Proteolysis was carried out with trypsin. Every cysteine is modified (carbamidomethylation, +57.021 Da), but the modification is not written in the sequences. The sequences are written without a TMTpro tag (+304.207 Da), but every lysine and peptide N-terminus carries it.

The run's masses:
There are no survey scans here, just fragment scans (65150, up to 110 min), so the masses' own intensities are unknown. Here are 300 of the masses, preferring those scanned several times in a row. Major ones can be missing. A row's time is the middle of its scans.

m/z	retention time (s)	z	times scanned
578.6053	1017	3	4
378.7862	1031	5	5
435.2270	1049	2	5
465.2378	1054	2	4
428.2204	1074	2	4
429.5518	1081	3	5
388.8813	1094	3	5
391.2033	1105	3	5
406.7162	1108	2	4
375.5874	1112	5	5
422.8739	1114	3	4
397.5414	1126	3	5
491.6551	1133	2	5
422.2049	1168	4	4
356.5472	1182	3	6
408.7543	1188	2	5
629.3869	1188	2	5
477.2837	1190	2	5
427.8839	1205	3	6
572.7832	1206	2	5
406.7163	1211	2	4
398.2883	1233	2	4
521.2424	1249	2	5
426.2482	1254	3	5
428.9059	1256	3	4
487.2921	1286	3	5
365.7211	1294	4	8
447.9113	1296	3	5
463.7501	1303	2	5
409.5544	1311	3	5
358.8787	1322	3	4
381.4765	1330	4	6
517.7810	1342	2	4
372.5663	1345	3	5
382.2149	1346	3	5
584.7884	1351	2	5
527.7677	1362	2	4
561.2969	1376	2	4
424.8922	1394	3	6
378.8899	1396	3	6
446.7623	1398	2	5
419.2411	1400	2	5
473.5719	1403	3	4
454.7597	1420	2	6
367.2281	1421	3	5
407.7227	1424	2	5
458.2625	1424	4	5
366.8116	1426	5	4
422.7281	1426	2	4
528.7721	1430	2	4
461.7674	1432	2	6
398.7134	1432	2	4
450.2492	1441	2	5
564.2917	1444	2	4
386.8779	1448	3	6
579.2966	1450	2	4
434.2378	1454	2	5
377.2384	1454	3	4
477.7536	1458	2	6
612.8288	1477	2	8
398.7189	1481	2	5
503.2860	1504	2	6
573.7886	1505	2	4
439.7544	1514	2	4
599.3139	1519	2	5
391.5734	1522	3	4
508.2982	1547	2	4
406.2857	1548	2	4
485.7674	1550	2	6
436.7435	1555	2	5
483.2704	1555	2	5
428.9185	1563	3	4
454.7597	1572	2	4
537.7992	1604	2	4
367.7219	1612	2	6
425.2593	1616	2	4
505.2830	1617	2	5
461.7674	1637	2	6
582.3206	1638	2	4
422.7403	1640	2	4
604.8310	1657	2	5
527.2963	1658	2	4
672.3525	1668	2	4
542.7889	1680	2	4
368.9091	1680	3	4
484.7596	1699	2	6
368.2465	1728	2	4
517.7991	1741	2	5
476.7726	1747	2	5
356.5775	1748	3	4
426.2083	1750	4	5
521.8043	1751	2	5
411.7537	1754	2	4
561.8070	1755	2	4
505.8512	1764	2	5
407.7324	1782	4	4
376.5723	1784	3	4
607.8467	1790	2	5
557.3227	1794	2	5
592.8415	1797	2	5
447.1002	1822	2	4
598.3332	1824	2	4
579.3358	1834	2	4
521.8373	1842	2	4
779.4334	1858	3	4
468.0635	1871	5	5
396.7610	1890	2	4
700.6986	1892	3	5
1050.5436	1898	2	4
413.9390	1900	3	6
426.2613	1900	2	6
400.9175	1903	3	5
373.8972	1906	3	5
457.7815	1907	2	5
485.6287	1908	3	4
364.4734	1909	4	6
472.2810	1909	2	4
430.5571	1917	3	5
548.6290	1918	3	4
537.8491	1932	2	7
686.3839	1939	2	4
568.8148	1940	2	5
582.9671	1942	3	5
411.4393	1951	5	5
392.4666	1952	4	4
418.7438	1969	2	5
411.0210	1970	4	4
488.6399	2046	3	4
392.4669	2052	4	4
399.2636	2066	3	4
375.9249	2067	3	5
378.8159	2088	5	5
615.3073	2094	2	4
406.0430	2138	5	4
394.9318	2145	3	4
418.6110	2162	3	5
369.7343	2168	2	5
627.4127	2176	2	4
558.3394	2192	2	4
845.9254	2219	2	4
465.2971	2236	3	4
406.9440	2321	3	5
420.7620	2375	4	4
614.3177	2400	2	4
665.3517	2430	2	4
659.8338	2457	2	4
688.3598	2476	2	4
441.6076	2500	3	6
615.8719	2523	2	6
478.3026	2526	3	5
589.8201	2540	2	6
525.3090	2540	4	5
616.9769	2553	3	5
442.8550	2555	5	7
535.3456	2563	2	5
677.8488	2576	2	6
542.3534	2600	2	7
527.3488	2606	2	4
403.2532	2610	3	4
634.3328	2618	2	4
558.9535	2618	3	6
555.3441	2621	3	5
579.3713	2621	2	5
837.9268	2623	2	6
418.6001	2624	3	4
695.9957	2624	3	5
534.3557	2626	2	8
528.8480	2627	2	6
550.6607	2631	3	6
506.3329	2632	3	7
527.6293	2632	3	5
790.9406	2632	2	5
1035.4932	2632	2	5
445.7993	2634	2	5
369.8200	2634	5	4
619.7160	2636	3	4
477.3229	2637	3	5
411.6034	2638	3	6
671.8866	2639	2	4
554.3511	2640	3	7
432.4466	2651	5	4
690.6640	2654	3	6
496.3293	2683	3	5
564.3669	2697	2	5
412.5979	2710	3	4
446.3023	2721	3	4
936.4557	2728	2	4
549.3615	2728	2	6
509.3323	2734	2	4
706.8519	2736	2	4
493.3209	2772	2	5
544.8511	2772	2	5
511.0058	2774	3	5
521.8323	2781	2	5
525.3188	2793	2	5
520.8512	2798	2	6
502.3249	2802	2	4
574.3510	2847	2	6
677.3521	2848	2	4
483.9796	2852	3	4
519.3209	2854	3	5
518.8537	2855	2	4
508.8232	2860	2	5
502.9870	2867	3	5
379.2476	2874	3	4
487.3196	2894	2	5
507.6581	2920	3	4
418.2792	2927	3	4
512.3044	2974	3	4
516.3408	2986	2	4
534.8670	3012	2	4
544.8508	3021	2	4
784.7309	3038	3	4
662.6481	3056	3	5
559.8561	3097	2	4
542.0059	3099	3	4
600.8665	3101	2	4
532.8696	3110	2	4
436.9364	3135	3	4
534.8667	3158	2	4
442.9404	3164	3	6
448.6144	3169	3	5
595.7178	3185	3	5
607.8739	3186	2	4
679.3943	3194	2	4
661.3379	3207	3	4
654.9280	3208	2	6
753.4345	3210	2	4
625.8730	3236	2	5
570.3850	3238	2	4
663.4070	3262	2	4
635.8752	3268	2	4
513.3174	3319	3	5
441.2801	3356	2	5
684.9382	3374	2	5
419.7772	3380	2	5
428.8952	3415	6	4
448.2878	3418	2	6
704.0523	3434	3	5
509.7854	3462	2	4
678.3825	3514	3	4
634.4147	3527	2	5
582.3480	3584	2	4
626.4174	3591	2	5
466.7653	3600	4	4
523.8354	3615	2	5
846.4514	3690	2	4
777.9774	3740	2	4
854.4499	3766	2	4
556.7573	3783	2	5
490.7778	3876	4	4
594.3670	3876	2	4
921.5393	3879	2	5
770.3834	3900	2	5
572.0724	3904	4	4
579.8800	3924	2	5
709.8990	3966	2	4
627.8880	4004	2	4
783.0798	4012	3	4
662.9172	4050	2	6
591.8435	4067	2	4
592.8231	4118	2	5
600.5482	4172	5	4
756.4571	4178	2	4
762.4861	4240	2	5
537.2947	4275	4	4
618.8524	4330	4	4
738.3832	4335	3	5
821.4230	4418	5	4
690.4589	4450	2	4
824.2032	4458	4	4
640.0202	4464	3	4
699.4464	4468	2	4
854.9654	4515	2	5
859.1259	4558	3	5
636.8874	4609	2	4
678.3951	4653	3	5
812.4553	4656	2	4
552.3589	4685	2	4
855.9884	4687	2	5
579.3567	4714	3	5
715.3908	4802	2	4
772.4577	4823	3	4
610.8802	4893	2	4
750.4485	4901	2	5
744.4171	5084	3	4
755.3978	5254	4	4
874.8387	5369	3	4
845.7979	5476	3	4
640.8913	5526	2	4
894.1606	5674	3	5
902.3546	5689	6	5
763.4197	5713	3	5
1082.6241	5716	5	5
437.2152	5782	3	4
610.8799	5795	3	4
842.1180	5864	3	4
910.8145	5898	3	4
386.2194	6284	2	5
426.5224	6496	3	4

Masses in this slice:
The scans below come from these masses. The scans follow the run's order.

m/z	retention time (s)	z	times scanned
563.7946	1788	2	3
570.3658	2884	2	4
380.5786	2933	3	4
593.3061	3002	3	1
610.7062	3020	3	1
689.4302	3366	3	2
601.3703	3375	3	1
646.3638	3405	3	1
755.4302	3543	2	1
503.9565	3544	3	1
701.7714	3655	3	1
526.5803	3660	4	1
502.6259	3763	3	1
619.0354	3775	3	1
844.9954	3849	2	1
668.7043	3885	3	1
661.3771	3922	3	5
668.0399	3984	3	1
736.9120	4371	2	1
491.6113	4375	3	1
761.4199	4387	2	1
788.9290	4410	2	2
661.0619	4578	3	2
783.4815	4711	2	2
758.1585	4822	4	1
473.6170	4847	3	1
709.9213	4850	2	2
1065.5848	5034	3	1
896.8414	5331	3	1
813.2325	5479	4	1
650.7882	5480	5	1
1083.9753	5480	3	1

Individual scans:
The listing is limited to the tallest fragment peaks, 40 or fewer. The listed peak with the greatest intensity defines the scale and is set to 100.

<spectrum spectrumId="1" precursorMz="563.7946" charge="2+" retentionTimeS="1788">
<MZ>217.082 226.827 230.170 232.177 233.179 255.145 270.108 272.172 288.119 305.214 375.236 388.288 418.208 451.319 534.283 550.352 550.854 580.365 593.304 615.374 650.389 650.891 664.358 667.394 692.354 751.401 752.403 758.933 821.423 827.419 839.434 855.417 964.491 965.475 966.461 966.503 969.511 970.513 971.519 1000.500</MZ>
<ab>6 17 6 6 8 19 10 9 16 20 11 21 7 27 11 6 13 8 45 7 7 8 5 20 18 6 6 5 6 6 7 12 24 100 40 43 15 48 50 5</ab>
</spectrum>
Annotated peaks: y2 +PR at 272.172, y5 +SAY at 593.304, b2 +ND at 534.283, b4 +SA at 692.354, b5 +Y at 855.417, y2-NH3 at 255.145, y3-NH3 at 418.208, a4 at 664.358, a5 at 827.419, tag ion at 305.214
Suggested sequence: NDSAYPR
Match probability: 0.35

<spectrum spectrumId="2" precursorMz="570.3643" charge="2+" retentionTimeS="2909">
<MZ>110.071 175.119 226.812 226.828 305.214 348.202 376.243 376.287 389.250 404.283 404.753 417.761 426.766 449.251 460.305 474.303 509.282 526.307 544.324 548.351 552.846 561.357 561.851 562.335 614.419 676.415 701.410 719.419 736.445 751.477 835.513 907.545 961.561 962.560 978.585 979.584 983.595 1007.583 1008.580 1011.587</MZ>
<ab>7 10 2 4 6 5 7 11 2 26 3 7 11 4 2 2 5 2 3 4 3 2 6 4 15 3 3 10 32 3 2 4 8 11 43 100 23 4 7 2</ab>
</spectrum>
Annotated peaks: y1 +R at 175.119, y3 +TL at 389.250, y4 +H at 526.307, y6 +PL at 736.445, b1 +V at 404.283, b3 +PL at 614.419, b4 +H at 751.477, b4++ at 376.243, b5++ +T at 426.766, y4-NH3 at 509.282, y6-NH3 at 719.419, b5-H2O++ at 417.761, b6-H2O++ at 474.303, a1 at 376.287, prec-H2O++ at 561.357, prec-NH3++ at 561.851, int. PLH at 348.202, int. PLHT at 449.251, int. PLHTL at 562.335, imm H at 110.071, tag ion at 305.214
Suggested sequence: VPLHTLR
Match probability: 0.99

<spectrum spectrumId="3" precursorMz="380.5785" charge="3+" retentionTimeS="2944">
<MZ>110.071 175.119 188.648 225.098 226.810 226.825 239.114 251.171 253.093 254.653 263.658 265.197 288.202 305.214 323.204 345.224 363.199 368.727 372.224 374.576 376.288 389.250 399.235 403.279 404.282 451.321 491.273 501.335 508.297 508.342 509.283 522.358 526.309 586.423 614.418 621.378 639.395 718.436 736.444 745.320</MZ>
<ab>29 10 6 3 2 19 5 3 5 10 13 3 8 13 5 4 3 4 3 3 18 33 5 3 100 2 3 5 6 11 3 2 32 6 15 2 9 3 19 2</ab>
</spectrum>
Same neutral mass as scan 2, at another charge. Shared peaks include scan 2's b1, b3, y1, y3, y4 and y6.
Annotated peaks: y1 +R at 175.119, y2 +L at 288.202, y3 +T at 389.250, y4 +H at 526.309, y4++ at 263.658, y5 +L at 639.395, y6 +P at 736.444, y6++ at 368.727, b1 +V at 404.282, b2 +P at 501.335, b3 +L at 614.418, y3-NH3 at 372.224, y4-H2O at 508.297, y4-NH3 at 509.283, y4-H2O++ at 254.653, y5-H2O at 621.378, y6-H2O at 718.436, a1 at 376.288, a3 at 586.423, prec-H2O+++ at 374.576, int. HT at 239.114, imm H at 110.071, tag ion at 305.214
Suggested sequence: VPLHTLR
Match probability: 0.99

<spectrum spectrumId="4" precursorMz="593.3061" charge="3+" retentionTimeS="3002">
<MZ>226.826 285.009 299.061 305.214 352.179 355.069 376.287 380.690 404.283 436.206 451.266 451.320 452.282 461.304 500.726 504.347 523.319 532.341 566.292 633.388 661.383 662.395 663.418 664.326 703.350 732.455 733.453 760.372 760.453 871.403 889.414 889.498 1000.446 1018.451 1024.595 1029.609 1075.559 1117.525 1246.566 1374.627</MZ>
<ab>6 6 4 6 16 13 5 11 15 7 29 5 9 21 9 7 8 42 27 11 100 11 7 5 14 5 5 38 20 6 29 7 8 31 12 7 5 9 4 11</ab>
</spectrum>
Annotated peaks: y3 +YIR at 451.266, y4 +D at 566.292, y5 +H at 703.350, y5++ at 352.179, y6 +G at 760.372, y6++ at 380.690, y7 +E at 889.414, y8 +E at 1018.451, y9 +V at 1117.525, y10 +E at 1246.566, y12 +GA at 1374.627, b1 +V at 404.283, b2 +G at 461.304, b3 +A at 532.341, b4 +E at 661.383, b5 +V at 760.453, b6 +E at 889.498, b8 +EG at 1075.559, b10++ +HD at 664.326, y7-H2O at 871.403, y7-H2O++ at 436.206, y8-H2O at 1000.446, y8-H2O++ at 500.726, a1 at 376.287, a3 at 504.347, a4 at 633.388, a5 at 732.455, tag ion at 305.214
Suggested sequence: VGAEVEEGHDYIR
Match probability: 0.99

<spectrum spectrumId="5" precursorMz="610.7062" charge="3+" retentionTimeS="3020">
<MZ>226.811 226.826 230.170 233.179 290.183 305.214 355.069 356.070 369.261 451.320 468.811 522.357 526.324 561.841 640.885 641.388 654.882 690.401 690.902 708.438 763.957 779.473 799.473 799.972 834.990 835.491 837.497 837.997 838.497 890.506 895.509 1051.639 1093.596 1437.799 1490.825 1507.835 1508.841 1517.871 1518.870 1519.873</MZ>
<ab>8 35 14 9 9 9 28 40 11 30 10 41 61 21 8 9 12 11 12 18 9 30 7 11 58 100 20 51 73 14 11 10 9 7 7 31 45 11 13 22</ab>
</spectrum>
Annotated peaks: y1 +K at 451.320, y2 +A at 522.357, y3 +W at 708.438, y4 +A at 779.473, y7 +AQD at 1093.596, b1++ +K at 369.261, b3++ +AQ at 468.811, b4 +D at 1051.639, b4++ at 526.324, b5++ +A at 561.841, b6++ +W at 654.882, b7++ +A at 690.401, tag ion at 305.214, b7++ 13C at 690.902
Suggested sequence: KAQDAWAK
Match probability: 0.99

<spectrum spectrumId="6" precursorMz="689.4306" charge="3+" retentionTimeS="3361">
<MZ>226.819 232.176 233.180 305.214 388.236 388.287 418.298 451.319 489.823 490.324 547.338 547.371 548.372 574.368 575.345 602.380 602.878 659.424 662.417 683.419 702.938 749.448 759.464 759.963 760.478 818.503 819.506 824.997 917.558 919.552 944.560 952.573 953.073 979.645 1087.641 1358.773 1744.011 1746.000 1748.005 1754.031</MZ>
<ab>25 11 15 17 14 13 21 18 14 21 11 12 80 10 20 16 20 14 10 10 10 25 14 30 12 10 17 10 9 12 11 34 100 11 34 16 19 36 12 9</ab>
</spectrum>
Annotated peaks: y1 +K at 451.319, y2 +P at 548.372, y3 +N at 662.417, y4 +S at 749.448, y6 +GI at 919.552, y8 +PA at 1087.641, y9++ +K at 760.478, y10++ +E at 824.997, b1 +I at 418.298, b2 +E at 547.338, b3 +K at 979.645, b3++ at 490.324, b5++ +PA at 574.368, b6++ +G at 602.878, b7++ +I at 659.424, b8++ +S at 702.938, b9++ +N at 759.963, prec-H2O+++ at 683.419, tag ion at 305.214
Suggested sequence: IEKPAGISNPK
Match probability: 0.99

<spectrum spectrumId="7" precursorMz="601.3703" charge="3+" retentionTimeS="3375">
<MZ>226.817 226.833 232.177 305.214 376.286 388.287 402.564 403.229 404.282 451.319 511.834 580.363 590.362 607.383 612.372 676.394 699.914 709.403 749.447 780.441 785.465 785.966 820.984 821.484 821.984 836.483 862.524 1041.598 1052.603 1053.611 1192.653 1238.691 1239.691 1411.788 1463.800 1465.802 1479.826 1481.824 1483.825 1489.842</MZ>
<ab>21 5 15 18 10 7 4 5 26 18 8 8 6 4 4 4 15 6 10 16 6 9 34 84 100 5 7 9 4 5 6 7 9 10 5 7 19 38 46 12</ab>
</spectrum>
Annotated peaks: y1 +K at 451.319, y2 +E at 580.363, y3 +E at 709.403, y4 +A at 780.441, y6++ +WK at 699.914, b1 +V at 404.282, b2 +W at 590.362, b3++ +K at 511.834, b6++ +AEE at 676.394, a1 at 376.286, tag ion at 305.214
Suggested sequence: VWKAEEK
Match probability: 0.99

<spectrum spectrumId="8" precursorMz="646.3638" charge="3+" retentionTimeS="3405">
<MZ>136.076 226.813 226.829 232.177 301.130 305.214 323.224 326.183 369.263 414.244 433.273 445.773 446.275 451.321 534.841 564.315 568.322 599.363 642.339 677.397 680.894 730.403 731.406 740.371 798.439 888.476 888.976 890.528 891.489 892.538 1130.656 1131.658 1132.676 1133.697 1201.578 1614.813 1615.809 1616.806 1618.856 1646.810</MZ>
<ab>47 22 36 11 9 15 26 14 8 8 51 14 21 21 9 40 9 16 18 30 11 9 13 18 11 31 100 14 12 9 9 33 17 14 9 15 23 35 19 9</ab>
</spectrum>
Annotated peaks: y4 at 414.244, y6 +YY at 740.371, b1++ +K at 369.263, b4++ +MTV at 534.841, b5++ +E at 599.363, b6++ +Y at 680.894, y3-NH3 at 326.183, imm Y at 136.076, tag ion at 305.214
Suggested sequence: KMTVEYYAPAR
Match probability: 0.99

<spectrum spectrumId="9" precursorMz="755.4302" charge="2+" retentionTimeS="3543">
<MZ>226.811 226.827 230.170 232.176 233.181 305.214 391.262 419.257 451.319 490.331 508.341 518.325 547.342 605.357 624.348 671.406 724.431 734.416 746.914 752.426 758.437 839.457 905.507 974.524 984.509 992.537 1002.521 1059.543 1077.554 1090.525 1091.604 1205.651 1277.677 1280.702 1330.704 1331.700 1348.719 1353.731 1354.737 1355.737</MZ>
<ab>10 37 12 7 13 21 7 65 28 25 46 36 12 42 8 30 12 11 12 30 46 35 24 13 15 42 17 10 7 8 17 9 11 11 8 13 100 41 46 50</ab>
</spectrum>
Annotated peaks: y1 +K at 451.319, y2 +G at 508.341, y3 +Y at 671.406, y4 +S at 758.437, y5 +F at 905.507, y6 +S at 992.537, y7 +V at 1091.604, b1 +N at 419.257, b2 +V at 518.325, b3 +S at 605.357, b4 +F at 752.426, b5 +S at 839.457, b6 +Y at 1002.521, b7 +G at 1059.543, y6-H2O at 974.524, b4-H2O at 734.416, b6-H2O at 984.509, a1 at 391.262, a2 at 490.331, a4 at 724.431, prec-NH3++ at 746.914, tag ion at 305.214
Suggested sequence: NVSFSYGK
Match probability: 0.99

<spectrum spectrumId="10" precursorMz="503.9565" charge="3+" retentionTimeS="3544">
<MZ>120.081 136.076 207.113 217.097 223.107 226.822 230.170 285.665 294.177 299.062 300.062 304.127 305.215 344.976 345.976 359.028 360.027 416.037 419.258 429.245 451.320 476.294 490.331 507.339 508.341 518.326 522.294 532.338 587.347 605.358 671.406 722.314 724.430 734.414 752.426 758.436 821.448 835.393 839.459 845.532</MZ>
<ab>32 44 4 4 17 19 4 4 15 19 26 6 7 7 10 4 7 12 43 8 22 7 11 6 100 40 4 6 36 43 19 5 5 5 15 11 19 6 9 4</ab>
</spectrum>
The same neutral mass as scan 9, at another charge and at about the same time. Shared peaks include that scan's b2, b3, b4, b5, y1, y2, y3 and y4.
Annotated peaks: y1 +K at 451.320, y2 +G at 508.341, y3 +Y at 671.406, y4 +S at 758.436, b1 +N at 419.258, b2 +V at 518.326, b3 +S at 605.358, b4 +F at 752.426, b5 +S at 839.459, b3-H2O at 587.347, b4-H2O at 734.414, b5-H2O at 821.448, a2 at 490.331, a4 at 724.430, imm F at 120.081, imm Y at 136.076, tag ion at 305.215
Suggested sequence: NVSFSYGK
Match probability: 0.99

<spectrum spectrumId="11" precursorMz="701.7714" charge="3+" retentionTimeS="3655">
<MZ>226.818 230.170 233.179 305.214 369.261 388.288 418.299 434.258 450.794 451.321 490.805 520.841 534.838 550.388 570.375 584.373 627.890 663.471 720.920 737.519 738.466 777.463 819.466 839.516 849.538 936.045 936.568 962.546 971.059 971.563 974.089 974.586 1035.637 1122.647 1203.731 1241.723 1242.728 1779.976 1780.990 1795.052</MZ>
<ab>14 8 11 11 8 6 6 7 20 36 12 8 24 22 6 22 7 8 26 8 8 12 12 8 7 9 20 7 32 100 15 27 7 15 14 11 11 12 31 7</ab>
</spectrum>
Annotated peaks: y1 +K at 451.321, y2 +V at 550.388, y3 +I at 663.471, y5 +GE at 849.538, y6 +S at 936.568, y7 +V at 1035.637, y9 +PA at 1203.731, b1 +K at 737.519, b1++ at 369.261, b2++ +Y at 450.794, b4++ +PA at 534.838, b5++ +V at 584.373, b6++ +S at 627.890, b8++ +GE at 720.920, b9++ +I at 777.463, b3-NH3++ at 490.805, tag ion at 305.214
Suggested sequence: KYPAVSGEIVK
Match probability: 0.99

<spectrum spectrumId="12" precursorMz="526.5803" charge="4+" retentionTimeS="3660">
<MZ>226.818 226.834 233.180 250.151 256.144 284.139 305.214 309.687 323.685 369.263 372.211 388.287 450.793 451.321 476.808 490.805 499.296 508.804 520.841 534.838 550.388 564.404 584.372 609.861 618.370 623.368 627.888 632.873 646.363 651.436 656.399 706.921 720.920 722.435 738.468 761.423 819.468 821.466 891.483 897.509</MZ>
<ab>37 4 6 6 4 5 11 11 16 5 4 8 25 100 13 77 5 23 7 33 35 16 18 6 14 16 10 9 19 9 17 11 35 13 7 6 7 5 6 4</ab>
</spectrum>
The same neutral mass as scan 11, at another charge and at about the same time. The peaks in common include scan 11's b1++, b2++, b4++, b5++, b6++, b8++, y1 and y2.
Annotated peaks: y1 +K at 451.321, y2 +V at 550.388, b1++ +K at 369.263, b2++ +Y at 450.793, b4++ +PA at 534.838, b5++ +V at 584.372, b6++ +S at 627.888, b7++ +G at 656.399, b8++ +E at 720.920, b3-NH3++ at 490.805, tag ion at 305.214
Suggested sequence: KYPAVSGEIVK
Match probability: 0.99

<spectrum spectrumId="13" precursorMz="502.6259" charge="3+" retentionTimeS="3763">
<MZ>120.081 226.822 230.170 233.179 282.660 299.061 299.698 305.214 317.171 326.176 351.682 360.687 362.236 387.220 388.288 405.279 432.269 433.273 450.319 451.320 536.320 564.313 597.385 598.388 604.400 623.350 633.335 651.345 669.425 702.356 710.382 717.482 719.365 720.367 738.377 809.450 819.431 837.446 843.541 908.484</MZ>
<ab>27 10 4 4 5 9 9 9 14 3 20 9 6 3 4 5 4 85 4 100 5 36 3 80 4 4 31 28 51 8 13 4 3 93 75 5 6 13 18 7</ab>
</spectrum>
Annotated peaks: y1 +K at 451.320, y2 +F at 598.388, y2++ at 299.698, y3 +A at 669.425, b1 +G at 362.236, b2 +A at 433.273, b3 +M at 564.313, b4 +S at 651.345, b5 +S at 738.377, b6 +V at 837.446, b7 +A at 908.484, b4-H2O at 633.335, b5-H2O at 720.367, b6-H2O at 819.431, a2 at 405.279, a3 at 536.320, a4 at 623.350, a5 at 710.382, a6 at 809.450, imm F at 120.081, tag ion at 305.214
Suggested sequence: GAMSSVAFK
Match probability: 0.99

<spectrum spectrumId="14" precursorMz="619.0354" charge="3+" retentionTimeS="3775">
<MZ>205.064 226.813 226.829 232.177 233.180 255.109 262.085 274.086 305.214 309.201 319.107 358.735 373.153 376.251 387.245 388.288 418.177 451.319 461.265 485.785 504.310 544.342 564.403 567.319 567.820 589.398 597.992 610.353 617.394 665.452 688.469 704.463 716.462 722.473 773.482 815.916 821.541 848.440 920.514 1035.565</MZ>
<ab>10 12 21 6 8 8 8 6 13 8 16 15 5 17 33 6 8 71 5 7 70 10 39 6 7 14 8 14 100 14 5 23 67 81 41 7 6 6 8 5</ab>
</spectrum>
Annotated peaks: y1 +K at 451.319, y2 +L at 564.403, y3 +T at 665.452, y4 +G at 722.473, y5 +V at 821.541, b1 +A at 376.251, b2 +Q at 504.310, b3 +I at 617.394, b4 +V at 716.462, b5 +G at 773.482, b6 +M[Oxidation] at 920.514, y4-H2O at 704.463, a3 at 589.398, a4 at 688.469, int. GM[Oxidation] at 205.064, int. M[Oxidation]N at 262.085, int. GM[Oxidation]N at 319.107, int. VGM[Oxidation]N at 418.177, tag ion at 305.214
Suggested sequence: AQIVGM[Oxidation]NVGTLK
Match probability: 0.99

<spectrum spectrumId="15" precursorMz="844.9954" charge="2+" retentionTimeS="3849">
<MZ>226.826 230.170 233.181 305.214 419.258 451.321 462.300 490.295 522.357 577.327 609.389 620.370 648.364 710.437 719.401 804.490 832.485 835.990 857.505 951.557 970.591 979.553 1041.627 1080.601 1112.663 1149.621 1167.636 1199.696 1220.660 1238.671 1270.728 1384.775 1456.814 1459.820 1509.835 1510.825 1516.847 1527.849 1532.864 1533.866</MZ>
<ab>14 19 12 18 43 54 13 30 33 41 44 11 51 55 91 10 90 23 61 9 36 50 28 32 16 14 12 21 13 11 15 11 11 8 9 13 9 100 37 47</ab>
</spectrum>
Annotated peaks: y1 +K at 451.321, y2 +A at 522.357, y3 +S at 609.389, y4 +T at 710.437, y5 +F at 857.505, y6 +L at 970.591, y7 +A at 1041.627, y8 +A at 1112.663, y9 +S at 1199.696, y10 +A at 1270.728, b1 +N at 419.258, b2 +A at 490.295, b3 +S at 577.327, b4 +A at 648.364, b5 +A at 719.401, b6 +L at 832.485, b7 +F at 979.553, b8 +T at 1080.601, b9 +S at 1167.636, b10 +A at 1238.671, b9-H2O at 1149.621, b10-H2O at 1220.660, a2 at 462.300, a4 at 620.370, a6 at 804.490, a7 at 951.557, prec-H2O++ at 835.990, tag ion at 305.214
Suggested sequence: NASAALFTSAK
Match probability: 0.99

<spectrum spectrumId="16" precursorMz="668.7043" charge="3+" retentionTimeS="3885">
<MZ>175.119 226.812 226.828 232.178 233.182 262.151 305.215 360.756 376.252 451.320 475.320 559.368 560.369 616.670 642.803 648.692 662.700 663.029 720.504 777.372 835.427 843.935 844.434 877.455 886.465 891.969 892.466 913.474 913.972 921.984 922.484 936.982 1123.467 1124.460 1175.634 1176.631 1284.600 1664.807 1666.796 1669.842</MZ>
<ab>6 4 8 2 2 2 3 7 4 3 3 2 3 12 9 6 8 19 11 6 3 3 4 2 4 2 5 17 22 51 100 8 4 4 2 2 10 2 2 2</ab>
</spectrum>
Annotated peaks: y1 +R at 175.119, y3 +LK at 720.504, y3++ at 360.756, b1 +A at 376.252, b2 +V at 475.320, b10 at 1284.600, prec-H2O+++ at 662.700, prec-NH3+++ at 663.029, tag ion at 305.215
Suggested sequence: AVAAGMNPMDLKR and a sodium ion in place of a proton (+21.982 Da), position not fixed by the fragments
Match probability: 0.30

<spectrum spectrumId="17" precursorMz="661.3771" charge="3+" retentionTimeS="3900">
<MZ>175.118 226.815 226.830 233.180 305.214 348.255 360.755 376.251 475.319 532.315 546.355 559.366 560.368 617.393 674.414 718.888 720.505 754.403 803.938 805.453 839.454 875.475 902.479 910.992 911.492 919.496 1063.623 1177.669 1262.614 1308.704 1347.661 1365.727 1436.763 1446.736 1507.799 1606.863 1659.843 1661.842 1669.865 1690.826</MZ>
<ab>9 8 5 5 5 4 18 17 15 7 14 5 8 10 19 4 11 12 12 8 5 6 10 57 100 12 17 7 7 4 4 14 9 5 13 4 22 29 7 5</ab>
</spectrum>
Annotated peaks: y1 +R at 175.118, y3 +LK at 720.505, y3++ at 360.755, y6 +PMD at 1063.623, y6++ at 532.315, y7 +N at 1177.669, y8 +M at 1308.704, y9 +G at 1365.727, y10 +A at 1436.763, y10++ at 718.888, y11 +A at 1507.799, y11++ at 754.403, y12 +V at 1606.863, y12++ at 803.938, b1 +A at 376.251, b2 +V at 475.319, b3 +A at 546.355, b4 +A at 617.393, b5 +G at 674.414, b6 +M at 805.453, b7 +N at 919.496, b10 +PMD at 1262.614, a1 at 348.255, tag ion at 305.214
Suggested sequence: AVAAGMNPMDLKR
Match probability: 0.99

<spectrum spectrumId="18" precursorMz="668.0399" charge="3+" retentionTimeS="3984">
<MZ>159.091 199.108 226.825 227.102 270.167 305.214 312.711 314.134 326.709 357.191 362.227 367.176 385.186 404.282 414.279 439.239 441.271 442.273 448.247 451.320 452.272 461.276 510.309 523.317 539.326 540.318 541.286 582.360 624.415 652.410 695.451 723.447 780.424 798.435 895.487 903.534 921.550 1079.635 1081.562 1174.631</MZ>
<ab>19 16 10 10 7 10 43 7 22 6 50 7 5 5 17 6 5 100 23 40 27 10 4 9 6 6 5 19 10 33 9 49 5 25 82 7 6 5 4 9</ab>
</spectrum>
Annotated peaks: y1 +K at 451.320, y2 +M at 582.360, y4 +ES at 798.435, y5 +P at 895.487, y5++ at 448.247, y6 +W at 1081.562, y6++ at 541.286, b1 +H at 442.273, b2 +P at 539.326, b2++ at 270.167, b3 +L at 652.410, b3++ at 326.709, b4 +A at 723.447, b4++ at 362.227, b6 +PT at 921.550, b6++ at 461.276, y4-H2O at 780.424, y5-H2O++ at 439.239, b6-H2O at 903.534, b6-H2O++ at 452.272, a1 at 414.279, a3 at 624.415, a4 at 695.451, int. PT at 199.108, int. PE at 227.102, int. PES at 314.134, int. PTW-H2O at 367.176, int. PTW at 385.186, imm W at 159.091, tag ion at 305.214
Suggested sequence: HPLAPTWPESMK
Match probability: 0.99

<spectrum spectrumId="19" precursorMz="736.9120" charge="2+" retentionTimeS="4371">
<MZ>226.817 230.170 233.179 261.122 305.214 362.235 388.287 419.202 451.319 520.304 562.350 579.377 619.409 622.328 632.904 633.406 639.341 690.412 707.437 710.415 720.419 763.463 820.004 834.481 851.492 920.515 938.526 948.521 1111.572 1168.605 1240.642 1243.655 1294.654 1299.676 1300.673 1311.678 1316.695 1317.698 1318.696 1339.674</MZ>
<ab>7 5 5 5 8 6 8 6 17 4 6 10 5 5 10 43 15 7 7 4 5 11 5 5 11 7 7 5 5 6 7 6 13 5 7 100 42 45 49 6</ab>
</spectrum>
Annotated peaks: y5 at 622.328, y7 +VL at 834.481, y8 +N at 948.521, b1 +G at 362.235, b3 +YN at 639.341, b5 +VL at 851.492, b6 +S at 938.526, y3-NH3 at 419.202, b6-H2O at 920.515, tag ion at 305.214
Suggested sequence: GYNVLSVNFR
Match probability: 0.90

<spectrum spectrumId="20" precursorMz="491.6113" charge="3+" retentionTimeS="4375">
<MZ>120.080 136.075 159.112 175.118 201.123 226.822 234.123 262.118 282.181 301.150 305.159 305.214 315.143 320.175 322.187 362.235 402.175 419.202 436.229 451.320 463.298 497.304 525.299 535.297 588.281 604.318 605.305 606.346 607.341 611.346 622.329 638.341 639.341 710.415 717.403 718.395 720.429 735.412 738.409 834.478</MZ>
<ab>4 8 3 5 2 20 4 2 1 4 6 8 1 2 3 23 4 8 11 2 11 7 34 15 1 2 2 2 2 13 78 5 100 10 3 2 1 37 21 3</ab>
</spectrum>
The same neutral mass as scan 19, at another charge and at about the same time. The peaks in common include scan 19's b1, b3, y5 and y7.
Annotated peaks: y1 +R at 175.118, y2 +F at 322.187, y3 +N at 436.229, y4 +V at 535.297, y5 +S at 622.329, y6 +L at 735.412, y7 +V at 834.478, b1 +G at 362.235, b2 +Y at 525.299, b3 +N at 639.341, b4 +V at 738.409, y2-NH3 at 305.159, y3-NH3 at 419.202, y5-H2O at 604.318, y5-NH3 at 605.305, y6-H2O at 717.403, a2 at 497.304, a3 at 611.346, a4 at 710.415, int. LS at 201.123, int. NF-CO at 234.123, int. NF at 262.118, int. SVN at 301.150, imm F at 120.080, imm Y at 136.075, tag ion at 305.214
Suggested sequence: GYNVLSVNFR
Match probability: 0.99

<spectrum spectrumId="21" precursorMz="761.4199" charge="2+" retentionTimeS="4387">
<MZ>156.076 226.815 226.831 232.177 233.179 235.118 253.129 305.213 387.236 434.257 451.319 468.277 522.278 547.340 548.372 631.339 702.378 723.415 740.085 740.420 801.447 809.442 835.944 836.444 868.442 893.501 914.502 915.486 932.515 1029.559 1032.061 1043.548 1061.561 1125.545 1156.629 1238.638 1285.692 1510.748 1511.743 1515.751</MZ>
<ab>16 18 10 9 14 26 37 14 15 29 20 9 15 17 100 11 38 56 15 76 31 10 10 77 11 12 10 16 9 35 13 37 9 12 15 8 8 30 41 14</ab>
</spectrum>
Annotated peaks: y1 +H at 156.076, y2 +P at 253.129, b1 +Y at 468.277, b2 +Y at 631.339, b3 +A at 702.378, b4 +V at 801.447, b5 +N at 915.486, b6 +Q at 1043.548, b7 +I at 1156.629, y2-H2O at 235.118, tag ion at 305.213
Suggested sequence: YYAVNQIIPH
Match probability: 0.99

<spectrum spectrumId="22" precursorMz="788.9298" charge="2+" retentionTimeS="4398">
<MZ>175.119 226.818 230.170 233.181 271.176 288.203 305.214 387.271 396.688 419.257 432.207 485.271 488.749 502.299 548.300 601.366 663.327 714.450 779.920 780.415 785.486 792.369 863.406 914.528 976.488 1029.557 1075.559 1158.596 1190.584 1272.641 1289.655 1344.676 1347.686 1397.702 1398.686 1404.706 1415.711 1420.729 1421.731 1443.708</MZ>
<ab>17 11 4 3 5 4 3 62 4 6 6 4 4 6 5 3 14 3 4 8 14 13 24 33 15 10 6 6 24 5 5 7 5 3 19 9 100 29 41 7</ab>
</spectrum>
Annotated peaks: y1 +R at 175.119, y2 +L at 288.203, y3 +V at 387.271, y4 +D at 502.299, y5 +V at 601.366, y6 +L at 714.450, y7 +A at 785.486, y8 +E at 914.528, y9 +D at 1029.557, y10 +E at 1158.596, b1 +N at 419.257, b2 +E at 548.300, b3 +D at 663.327, b4 +E at 792.369, b5 +A at 863.406, b6 +L at 976.488, b7 +V at 1075.559, b8 +D at 1190.584, b9 +V at 1289.655, y2-NH3 at 271.176, y4-NH3 at 485.271, prec-H2O++ at 779.920, prec-NH3++ at 780.415, tag ion at 305.214
Suggested sequence: NEDEALVDVLR
Match probability: 0.99

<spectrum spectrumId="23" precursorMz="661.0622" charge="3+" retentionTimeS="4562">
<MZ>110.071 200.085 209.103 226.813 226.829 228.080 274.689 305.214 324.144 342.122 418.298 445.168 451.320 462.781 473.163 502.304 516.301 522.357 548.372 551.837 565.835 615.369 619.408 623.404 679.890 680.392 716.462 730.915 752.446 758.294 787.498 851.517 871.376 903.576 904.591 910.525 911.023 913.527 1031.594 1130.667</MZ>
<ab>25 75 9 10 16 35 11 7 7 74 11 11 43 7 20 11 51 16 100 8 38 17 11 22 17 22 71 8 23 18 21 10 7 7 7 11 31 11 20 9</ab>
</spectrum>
Annotated peaks: y1 +K at 451.320, y2 +A at 522.357, y3 +T at 623.404, y4 +E at 752.446, y5 +V at 851.517, b6 at 1031.594, b6++ at 516.301, b7 +V at 1130.667, b7++ at 565.835, b8++ +V at 615.369, b9++ +E at 679.890, tag ion at 305.214, b9++ 13C at 680.392
Suggested sequence: RWALAEVVETAK
Match probability: 0.99

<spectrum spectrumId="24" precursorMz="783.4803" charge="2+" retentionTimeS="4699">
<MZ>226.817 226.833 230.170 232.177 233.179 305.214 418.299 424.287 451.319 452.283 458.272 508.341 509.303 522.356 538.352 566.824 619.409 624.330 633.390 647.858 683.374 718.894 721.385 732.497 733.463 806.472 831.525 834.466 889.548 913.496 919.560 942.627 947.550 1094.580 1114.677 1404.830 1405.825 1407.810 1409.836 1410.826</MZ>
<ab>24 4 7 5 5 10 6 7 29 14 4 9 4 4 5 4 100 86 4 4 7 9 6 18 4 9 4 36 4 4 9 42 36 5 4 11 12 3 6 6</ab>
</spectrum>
Annotated peaks: y1 +K at 451.319, y2 +A at 522.356, y3 +P at 619.409, y4 +L at 732.497, y6 +PL at 942.627, y8 +GD at 1114.677, b1 +F at 452.283, b2 +G at 509.303, b3 +D at 624.330, b4 +P at 721.385, b5 +L at 834.466, b6 +L at 947.550, a1 at 424.287, a5 at 806.472, a6 at 919.560, tag ion at 305.214
Suggested sequence: FGDPLLPAK
Match probability: 0.99

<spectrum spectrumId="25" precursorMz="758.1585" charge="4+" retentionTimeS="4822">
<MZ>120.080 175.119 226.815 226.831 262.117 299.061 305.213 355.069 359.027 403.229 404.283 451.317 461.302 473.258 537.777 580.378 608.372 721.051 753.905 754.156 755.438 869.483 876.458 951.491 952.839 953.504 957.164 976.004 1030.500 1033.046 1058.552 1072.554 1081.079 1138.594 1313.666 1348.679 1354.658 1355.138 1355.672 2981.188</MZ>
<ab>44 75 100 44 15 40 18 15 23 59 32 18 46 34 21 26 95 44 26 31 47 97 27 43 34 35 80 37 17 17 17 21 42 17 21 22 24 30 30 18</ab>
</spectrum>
Annotated peaks: y1 +R at 175.119, y3 +LD at 403.229, y8++ at 473.258, y9++ +E at 537.777, y14++ at 976.004, y16++ +PI at 1081.079, y16+++ at 721.051, y20++ at 1313.666, b1 +V at 404.283, b2 +G at 461.302, b3 +F at 608.372, b4 +F at 755.438, b5 +N at 869.483, b18+++ at 876.458, y16-NH3++ at 1072.554, a3 at 580.378, prec-NH3++++ at 753.905, int. FN at 262.117, imm F at 120.080, tag ion at 305.213, prec-NH3++++ 13C at 754.156
Suggested sequence: VGFFNPIAS[Formyl]EKEEGTRLDLDR
Match probability: 0.85

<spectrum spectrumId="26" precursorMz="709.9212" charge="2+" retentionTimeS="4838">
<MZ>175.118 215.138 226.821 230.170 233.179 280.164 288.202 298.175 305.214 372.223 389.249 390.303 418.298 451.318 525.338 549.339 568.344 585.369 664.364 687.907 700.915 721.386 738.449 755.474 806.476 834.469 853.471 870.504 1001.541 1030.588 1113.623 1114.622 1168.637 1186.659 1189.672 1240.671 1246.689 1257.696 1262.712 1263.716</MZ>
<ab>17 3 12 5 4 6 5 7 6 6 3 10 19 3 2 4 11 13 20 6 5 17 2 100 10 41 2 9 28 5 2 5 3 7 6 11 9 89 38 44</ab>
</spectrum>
Annotated peaks: y1 +R at 175.118, y2 +I at 288.202, y3 +T at 389.249, y5 +PV at 585.369, y7 +GL at 755.474, y8 +D at 870.504, y9 +M at 1001.541, b1 +I at 418.298, b2 +M at 549.339, b3 +D at 664.364, b4 +G at 721.386, b5 +L at 834.469, b7 +PV at 1030.588, y3-NH3 at 372.223, y5-NH3 at 568.344, y7-NH3 at 738.449, y8-NH3 at 853.471, b8-H2O at 1113.623, a1 at 390.303, a5 at 806.476, prec-H2O++ at 700.915, int. TI at 215.138, int. PVT-H2O at 280.164, int. PVT at 298.175, tag ion at 305.214
Suggested sequence: IMDGLPVTIR
Match probability: 0.99

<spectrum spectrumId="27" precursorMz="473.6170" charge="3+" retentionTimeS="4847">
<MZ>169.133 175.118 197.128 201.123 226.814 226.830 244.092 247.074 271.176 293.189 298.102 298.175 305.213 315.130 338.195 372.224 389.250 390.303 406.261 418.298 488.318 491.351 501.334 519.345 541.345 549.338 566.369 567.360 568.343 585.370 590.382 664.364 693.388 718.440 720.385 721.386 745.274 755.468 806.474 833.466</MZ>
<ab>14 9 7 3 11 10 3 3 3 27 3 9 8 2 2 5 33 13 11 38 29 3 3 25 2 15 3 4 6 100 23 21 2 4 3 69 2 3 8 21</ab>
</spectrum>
Same neutral mass as scan 26, in a different charge state and at about the same time. Shared peaks include scan 26's b1, b2, b3, b4, y1, y3 and y5.
Annotated peaks: y1 +R at 175.118, y3 +TI at 389.250, y4 +V at 488.318, y5 +P at 585.370, y5++ at 293.189, b1 +I at 418.298, b2 +M at 549.338, b3 +D at 664.364, b4 +G at 721.386, y2-NH3 at 271.176, y3-NH3 at 372.224, y5-H2O at 567.360, y5-NH3 at 568.343, a1 at 390.303, a4 at 693.388, int. PV-CO at 169.133, int. PV at 197.128, int. VT at 201.123, int. MD at 247.074, int. PVT at 298.175, tag ion at 305.213
Suggested sequence: IMDGLPVTIR
Match probability: 0.99

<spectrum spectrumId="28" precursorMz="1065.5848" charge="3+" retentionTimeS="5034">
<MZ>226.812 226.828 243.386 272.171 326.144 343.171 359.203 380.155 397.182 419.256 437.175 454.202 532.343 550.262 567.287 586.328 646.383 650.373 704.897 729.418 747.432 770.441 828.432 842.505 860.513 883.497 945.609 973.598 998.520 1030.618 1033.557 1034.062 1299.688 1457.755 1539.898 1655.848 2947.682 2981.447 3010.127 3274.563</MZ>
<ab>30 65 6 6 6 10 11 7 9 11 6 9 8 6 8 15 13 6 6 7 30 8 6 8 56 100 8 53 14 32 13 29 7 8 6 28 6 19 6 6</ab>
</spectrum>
Annotated peaks: y2 +PR at 272.171, y3 +S at 359.203, y5 +NL at 586.328, y8 +PSI at 883.497, y9 +D at 998.520, y12 +STI at 1299.688, y14 +GT at 1457.755, y16 +PT at 1655.848, y16++ at 828.432, b1 +N at 419.256, b2 +I at 532.343, b3 +N at 646.383, b4 +T at 747.432, b5 +L at 860.513, b6 +L at 973.598, b7 +G at 1030.618, b4-H2O at 729.418, b5-H2O at 842.505, a6 at 945.609, int. GPNG at 326.144, int. PNGQ at 397.182
Suggested sequence: NINTLLGPNGQLPTGTSTIDPSINLSPR
Match probability: 0.99

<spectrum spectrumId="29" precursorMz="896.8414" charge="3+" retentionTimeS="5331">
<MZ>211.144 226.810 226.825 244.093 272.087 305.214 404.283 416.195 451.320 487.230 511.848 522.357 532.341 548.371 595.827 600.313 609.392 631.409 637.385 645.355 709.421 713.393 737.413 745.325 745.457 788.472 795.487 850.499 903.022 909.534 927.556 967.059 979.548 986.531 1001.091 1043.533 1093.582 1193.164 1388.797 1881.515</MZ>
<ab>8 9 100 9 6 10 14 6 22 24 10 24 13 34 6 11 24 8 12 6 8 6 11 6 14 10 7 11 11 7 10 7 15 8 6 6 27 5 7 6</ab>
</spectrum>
Annotated peaks: y1 +K at 451.320, y2 +A at 522.357, y3 +S at 609.392, y5 +SV at 795.487, b4 at 737.413, b5 +I at 850.499, b6 +E at 979.548, b7 +N at 1093.582, b10 +PVV at 1388.797, a4 at 709.421, tag ion at 305.214
Suggested sequence: LDGFIENPVVLQYTSVSAK
Match probability: 0.99

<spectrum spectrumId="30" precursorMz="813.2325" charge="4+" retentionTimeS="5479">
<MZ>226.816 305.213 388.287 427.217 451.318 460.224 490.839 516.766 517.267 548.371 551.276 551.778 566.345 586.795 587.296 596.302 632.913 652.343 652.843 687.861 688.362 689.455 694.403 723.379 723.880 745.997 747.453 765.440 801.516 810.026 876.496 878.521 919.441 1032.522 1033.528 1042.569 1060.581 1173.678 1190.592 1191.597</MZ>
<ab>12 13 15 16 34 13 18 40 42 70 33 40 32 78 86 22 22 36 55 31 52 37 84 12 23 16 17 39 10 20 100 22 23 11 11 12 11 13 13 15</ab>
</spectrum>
Annotated peaks: y1 +K at 451.318, y2 +P at 548.371, y3++ +K at 490.839, y6++ +NGL at 632.913, y7++ +I at 689.455, y8++ +I at 745.997, y9++ +Q at 810.026, b4 at 747.453, b5 +E at 876.496, b7 +PS at 1060.581, y9-NH3++ at 801.516, b7-H2O at 1042.569, int. EPSI at 427.217, tag ion at 305.213
Suggested sequence: IDITEPSIEETVQIINGLKPK
Match probability: 0.99
Probable co-eluting peptide: VGDNDNLSALAAILAGADK (3+), giving y2 at 566.345, y4 at 694.403, y5 at 765.440, y6 at 878.521, b6 at 919.441, b7 at 1032.522, b9 at 1190.592

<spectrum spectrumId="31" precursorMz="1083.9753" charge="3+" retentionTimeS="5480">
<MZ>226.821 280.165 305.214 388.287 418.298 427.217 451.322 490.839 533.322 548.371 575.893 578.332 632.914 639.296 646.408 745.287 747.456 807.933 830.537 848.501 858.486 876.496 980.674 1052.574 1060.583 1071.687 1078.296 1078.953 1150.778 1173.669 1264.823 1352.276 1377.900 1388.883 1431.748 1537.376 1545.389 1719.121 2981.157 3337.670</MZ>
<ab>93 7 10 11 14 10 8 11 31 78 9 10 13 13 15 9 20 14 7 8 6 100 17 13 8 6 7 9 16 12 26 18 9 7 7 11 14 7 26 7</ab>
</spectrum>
The same neutral mass as scan 30, at another charge and at about the same time. Shared peaks include scan 30's b4, b5, b7, y1, y2, y3++ and y6++.
Annotated peaks: y1 +K at 451.322, y2 +P at 548.371, y3 +K at 980.674, y3++ at 490.839, y5 +GL at 1150.778, y5++ at 575.893, y6 +N at 1264.823, y6++ at 632.914, y7 +I at 1377.900, b1 +I at 418.298, b2 +D at 533.322, b3 +I at 646.408, b4 +T at 747.456, b5 +E at 876.496, b7 +PS at 1060.583, b8 +I at 1173.669, b10 +EE at 1431.748, b5-H2O at 858.486, a5 at 848.501, prec-NH3+++ at 1078.296, int. EPSI at 427.217, tag ion at 305.214
Suggested sequence: IDITEPSIEETVQIINGLKPK
Match probability: 0.99

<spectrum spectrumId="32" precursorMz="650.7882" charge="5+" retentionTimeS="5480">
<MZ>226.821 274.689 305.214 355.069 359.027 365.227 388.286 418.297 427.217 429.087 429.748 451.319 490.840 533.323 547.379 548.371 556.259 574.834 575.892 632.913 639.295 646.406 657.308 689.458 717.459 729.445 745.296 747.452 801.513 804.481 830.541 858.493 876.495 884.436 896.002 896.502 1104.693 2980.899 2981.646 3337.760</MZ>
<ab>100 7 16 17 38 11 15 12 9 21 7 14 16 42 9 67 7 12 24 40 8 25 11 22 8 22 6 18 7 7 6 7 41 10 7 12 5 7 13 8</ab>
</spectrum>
Same neutral mass as scan 31, in a different charge state and at about the same time. Recurring here: scan 31's b3, b4, b5, y1, y2, y3++, y5++ and y6++.
Annotated peaks: y1 +K at 451.319, y2 +P at 548.371, y2++ at 274.689, y3++ +K at 490.840, y4++ +L at 547.379, y5++ +G at 575.892, y6++ +N at 632.913, y7++ +I at 689.458, b1 +I at 418.297, b2 +D at 533.323, b3 +I at 646.406, b4 +T at 747.452, b5 +E at 876.495, y9-NH3++ at 801.513, b4-H2O at 729.445, b5-H2O at 858.493, int. EPSI at 427.217, int. PSIEE at 556.259, int. PSIEET at 657.308, int. NGLK at 717.459, tag ion at 305.214
Suggested sequence: IDITEPSIEETVQIINGLKPK
Match probability: 0.99

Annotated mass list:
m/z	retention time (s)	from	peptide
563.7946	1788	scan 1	NDSAYPR (only a guess)
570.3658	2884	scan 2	VPLHTLR
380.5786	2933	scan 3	VPLHTLR
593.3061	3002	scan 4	VGAEVEEGHDYIR
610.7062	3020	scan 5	KAQDAWAK
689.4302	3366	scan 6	IEKPAGISNPK
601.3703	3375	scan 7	VWKAEEK
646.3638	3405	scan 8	KMTVEYYAPAR
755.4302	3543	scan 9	NVSFSYGK
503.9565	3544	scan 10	NVSFSYGK
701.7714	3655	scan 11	KYPAVSGEIVK
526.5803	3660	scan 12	KYPAVSGEIVK
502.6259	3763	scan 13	GAMSSVAFK
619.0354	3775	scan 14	AQIVGM[Oxidation]NVGTLK
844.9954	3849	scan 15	NASAALFTSAK
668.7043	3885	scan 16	AVAAGMNPMDLKR, carrying a sodium ion in place of a proton (+21.982 Da) at an undetermined site (only a guess)
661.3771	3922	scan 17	AVAAGMNPMDLKR
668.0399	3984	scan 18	HPLAPTWPESMK
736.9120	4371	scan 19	GYNVLSVNFR
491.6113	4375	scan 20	GYNVLSVNFR
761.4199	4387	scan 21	YYAVNQIIPH
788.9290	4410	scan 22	NEDEALVDVLR
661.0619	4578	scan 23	RWALAEVVETAK
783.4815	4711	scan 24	FGDPLLPAK
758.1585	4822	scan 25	VGFFNPIAS[Formyl]EKEEGTRLDLDR
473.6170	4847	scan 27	IMDGLPVTIR
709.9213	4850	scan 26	IMDGLPVTIR
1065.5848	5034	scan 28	NINTLLGPNGQLPTGTSTIDPSINLSPR
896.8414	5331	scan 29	LDGFIENPVVLQYTSVSAK
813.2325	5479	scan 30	IDITEPSIEETVQIINGLKPK
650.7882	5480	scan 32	IDITEPSIEETVQIINGLKPK
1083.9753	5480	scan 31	IDITEPSIEETVQIINGLKPK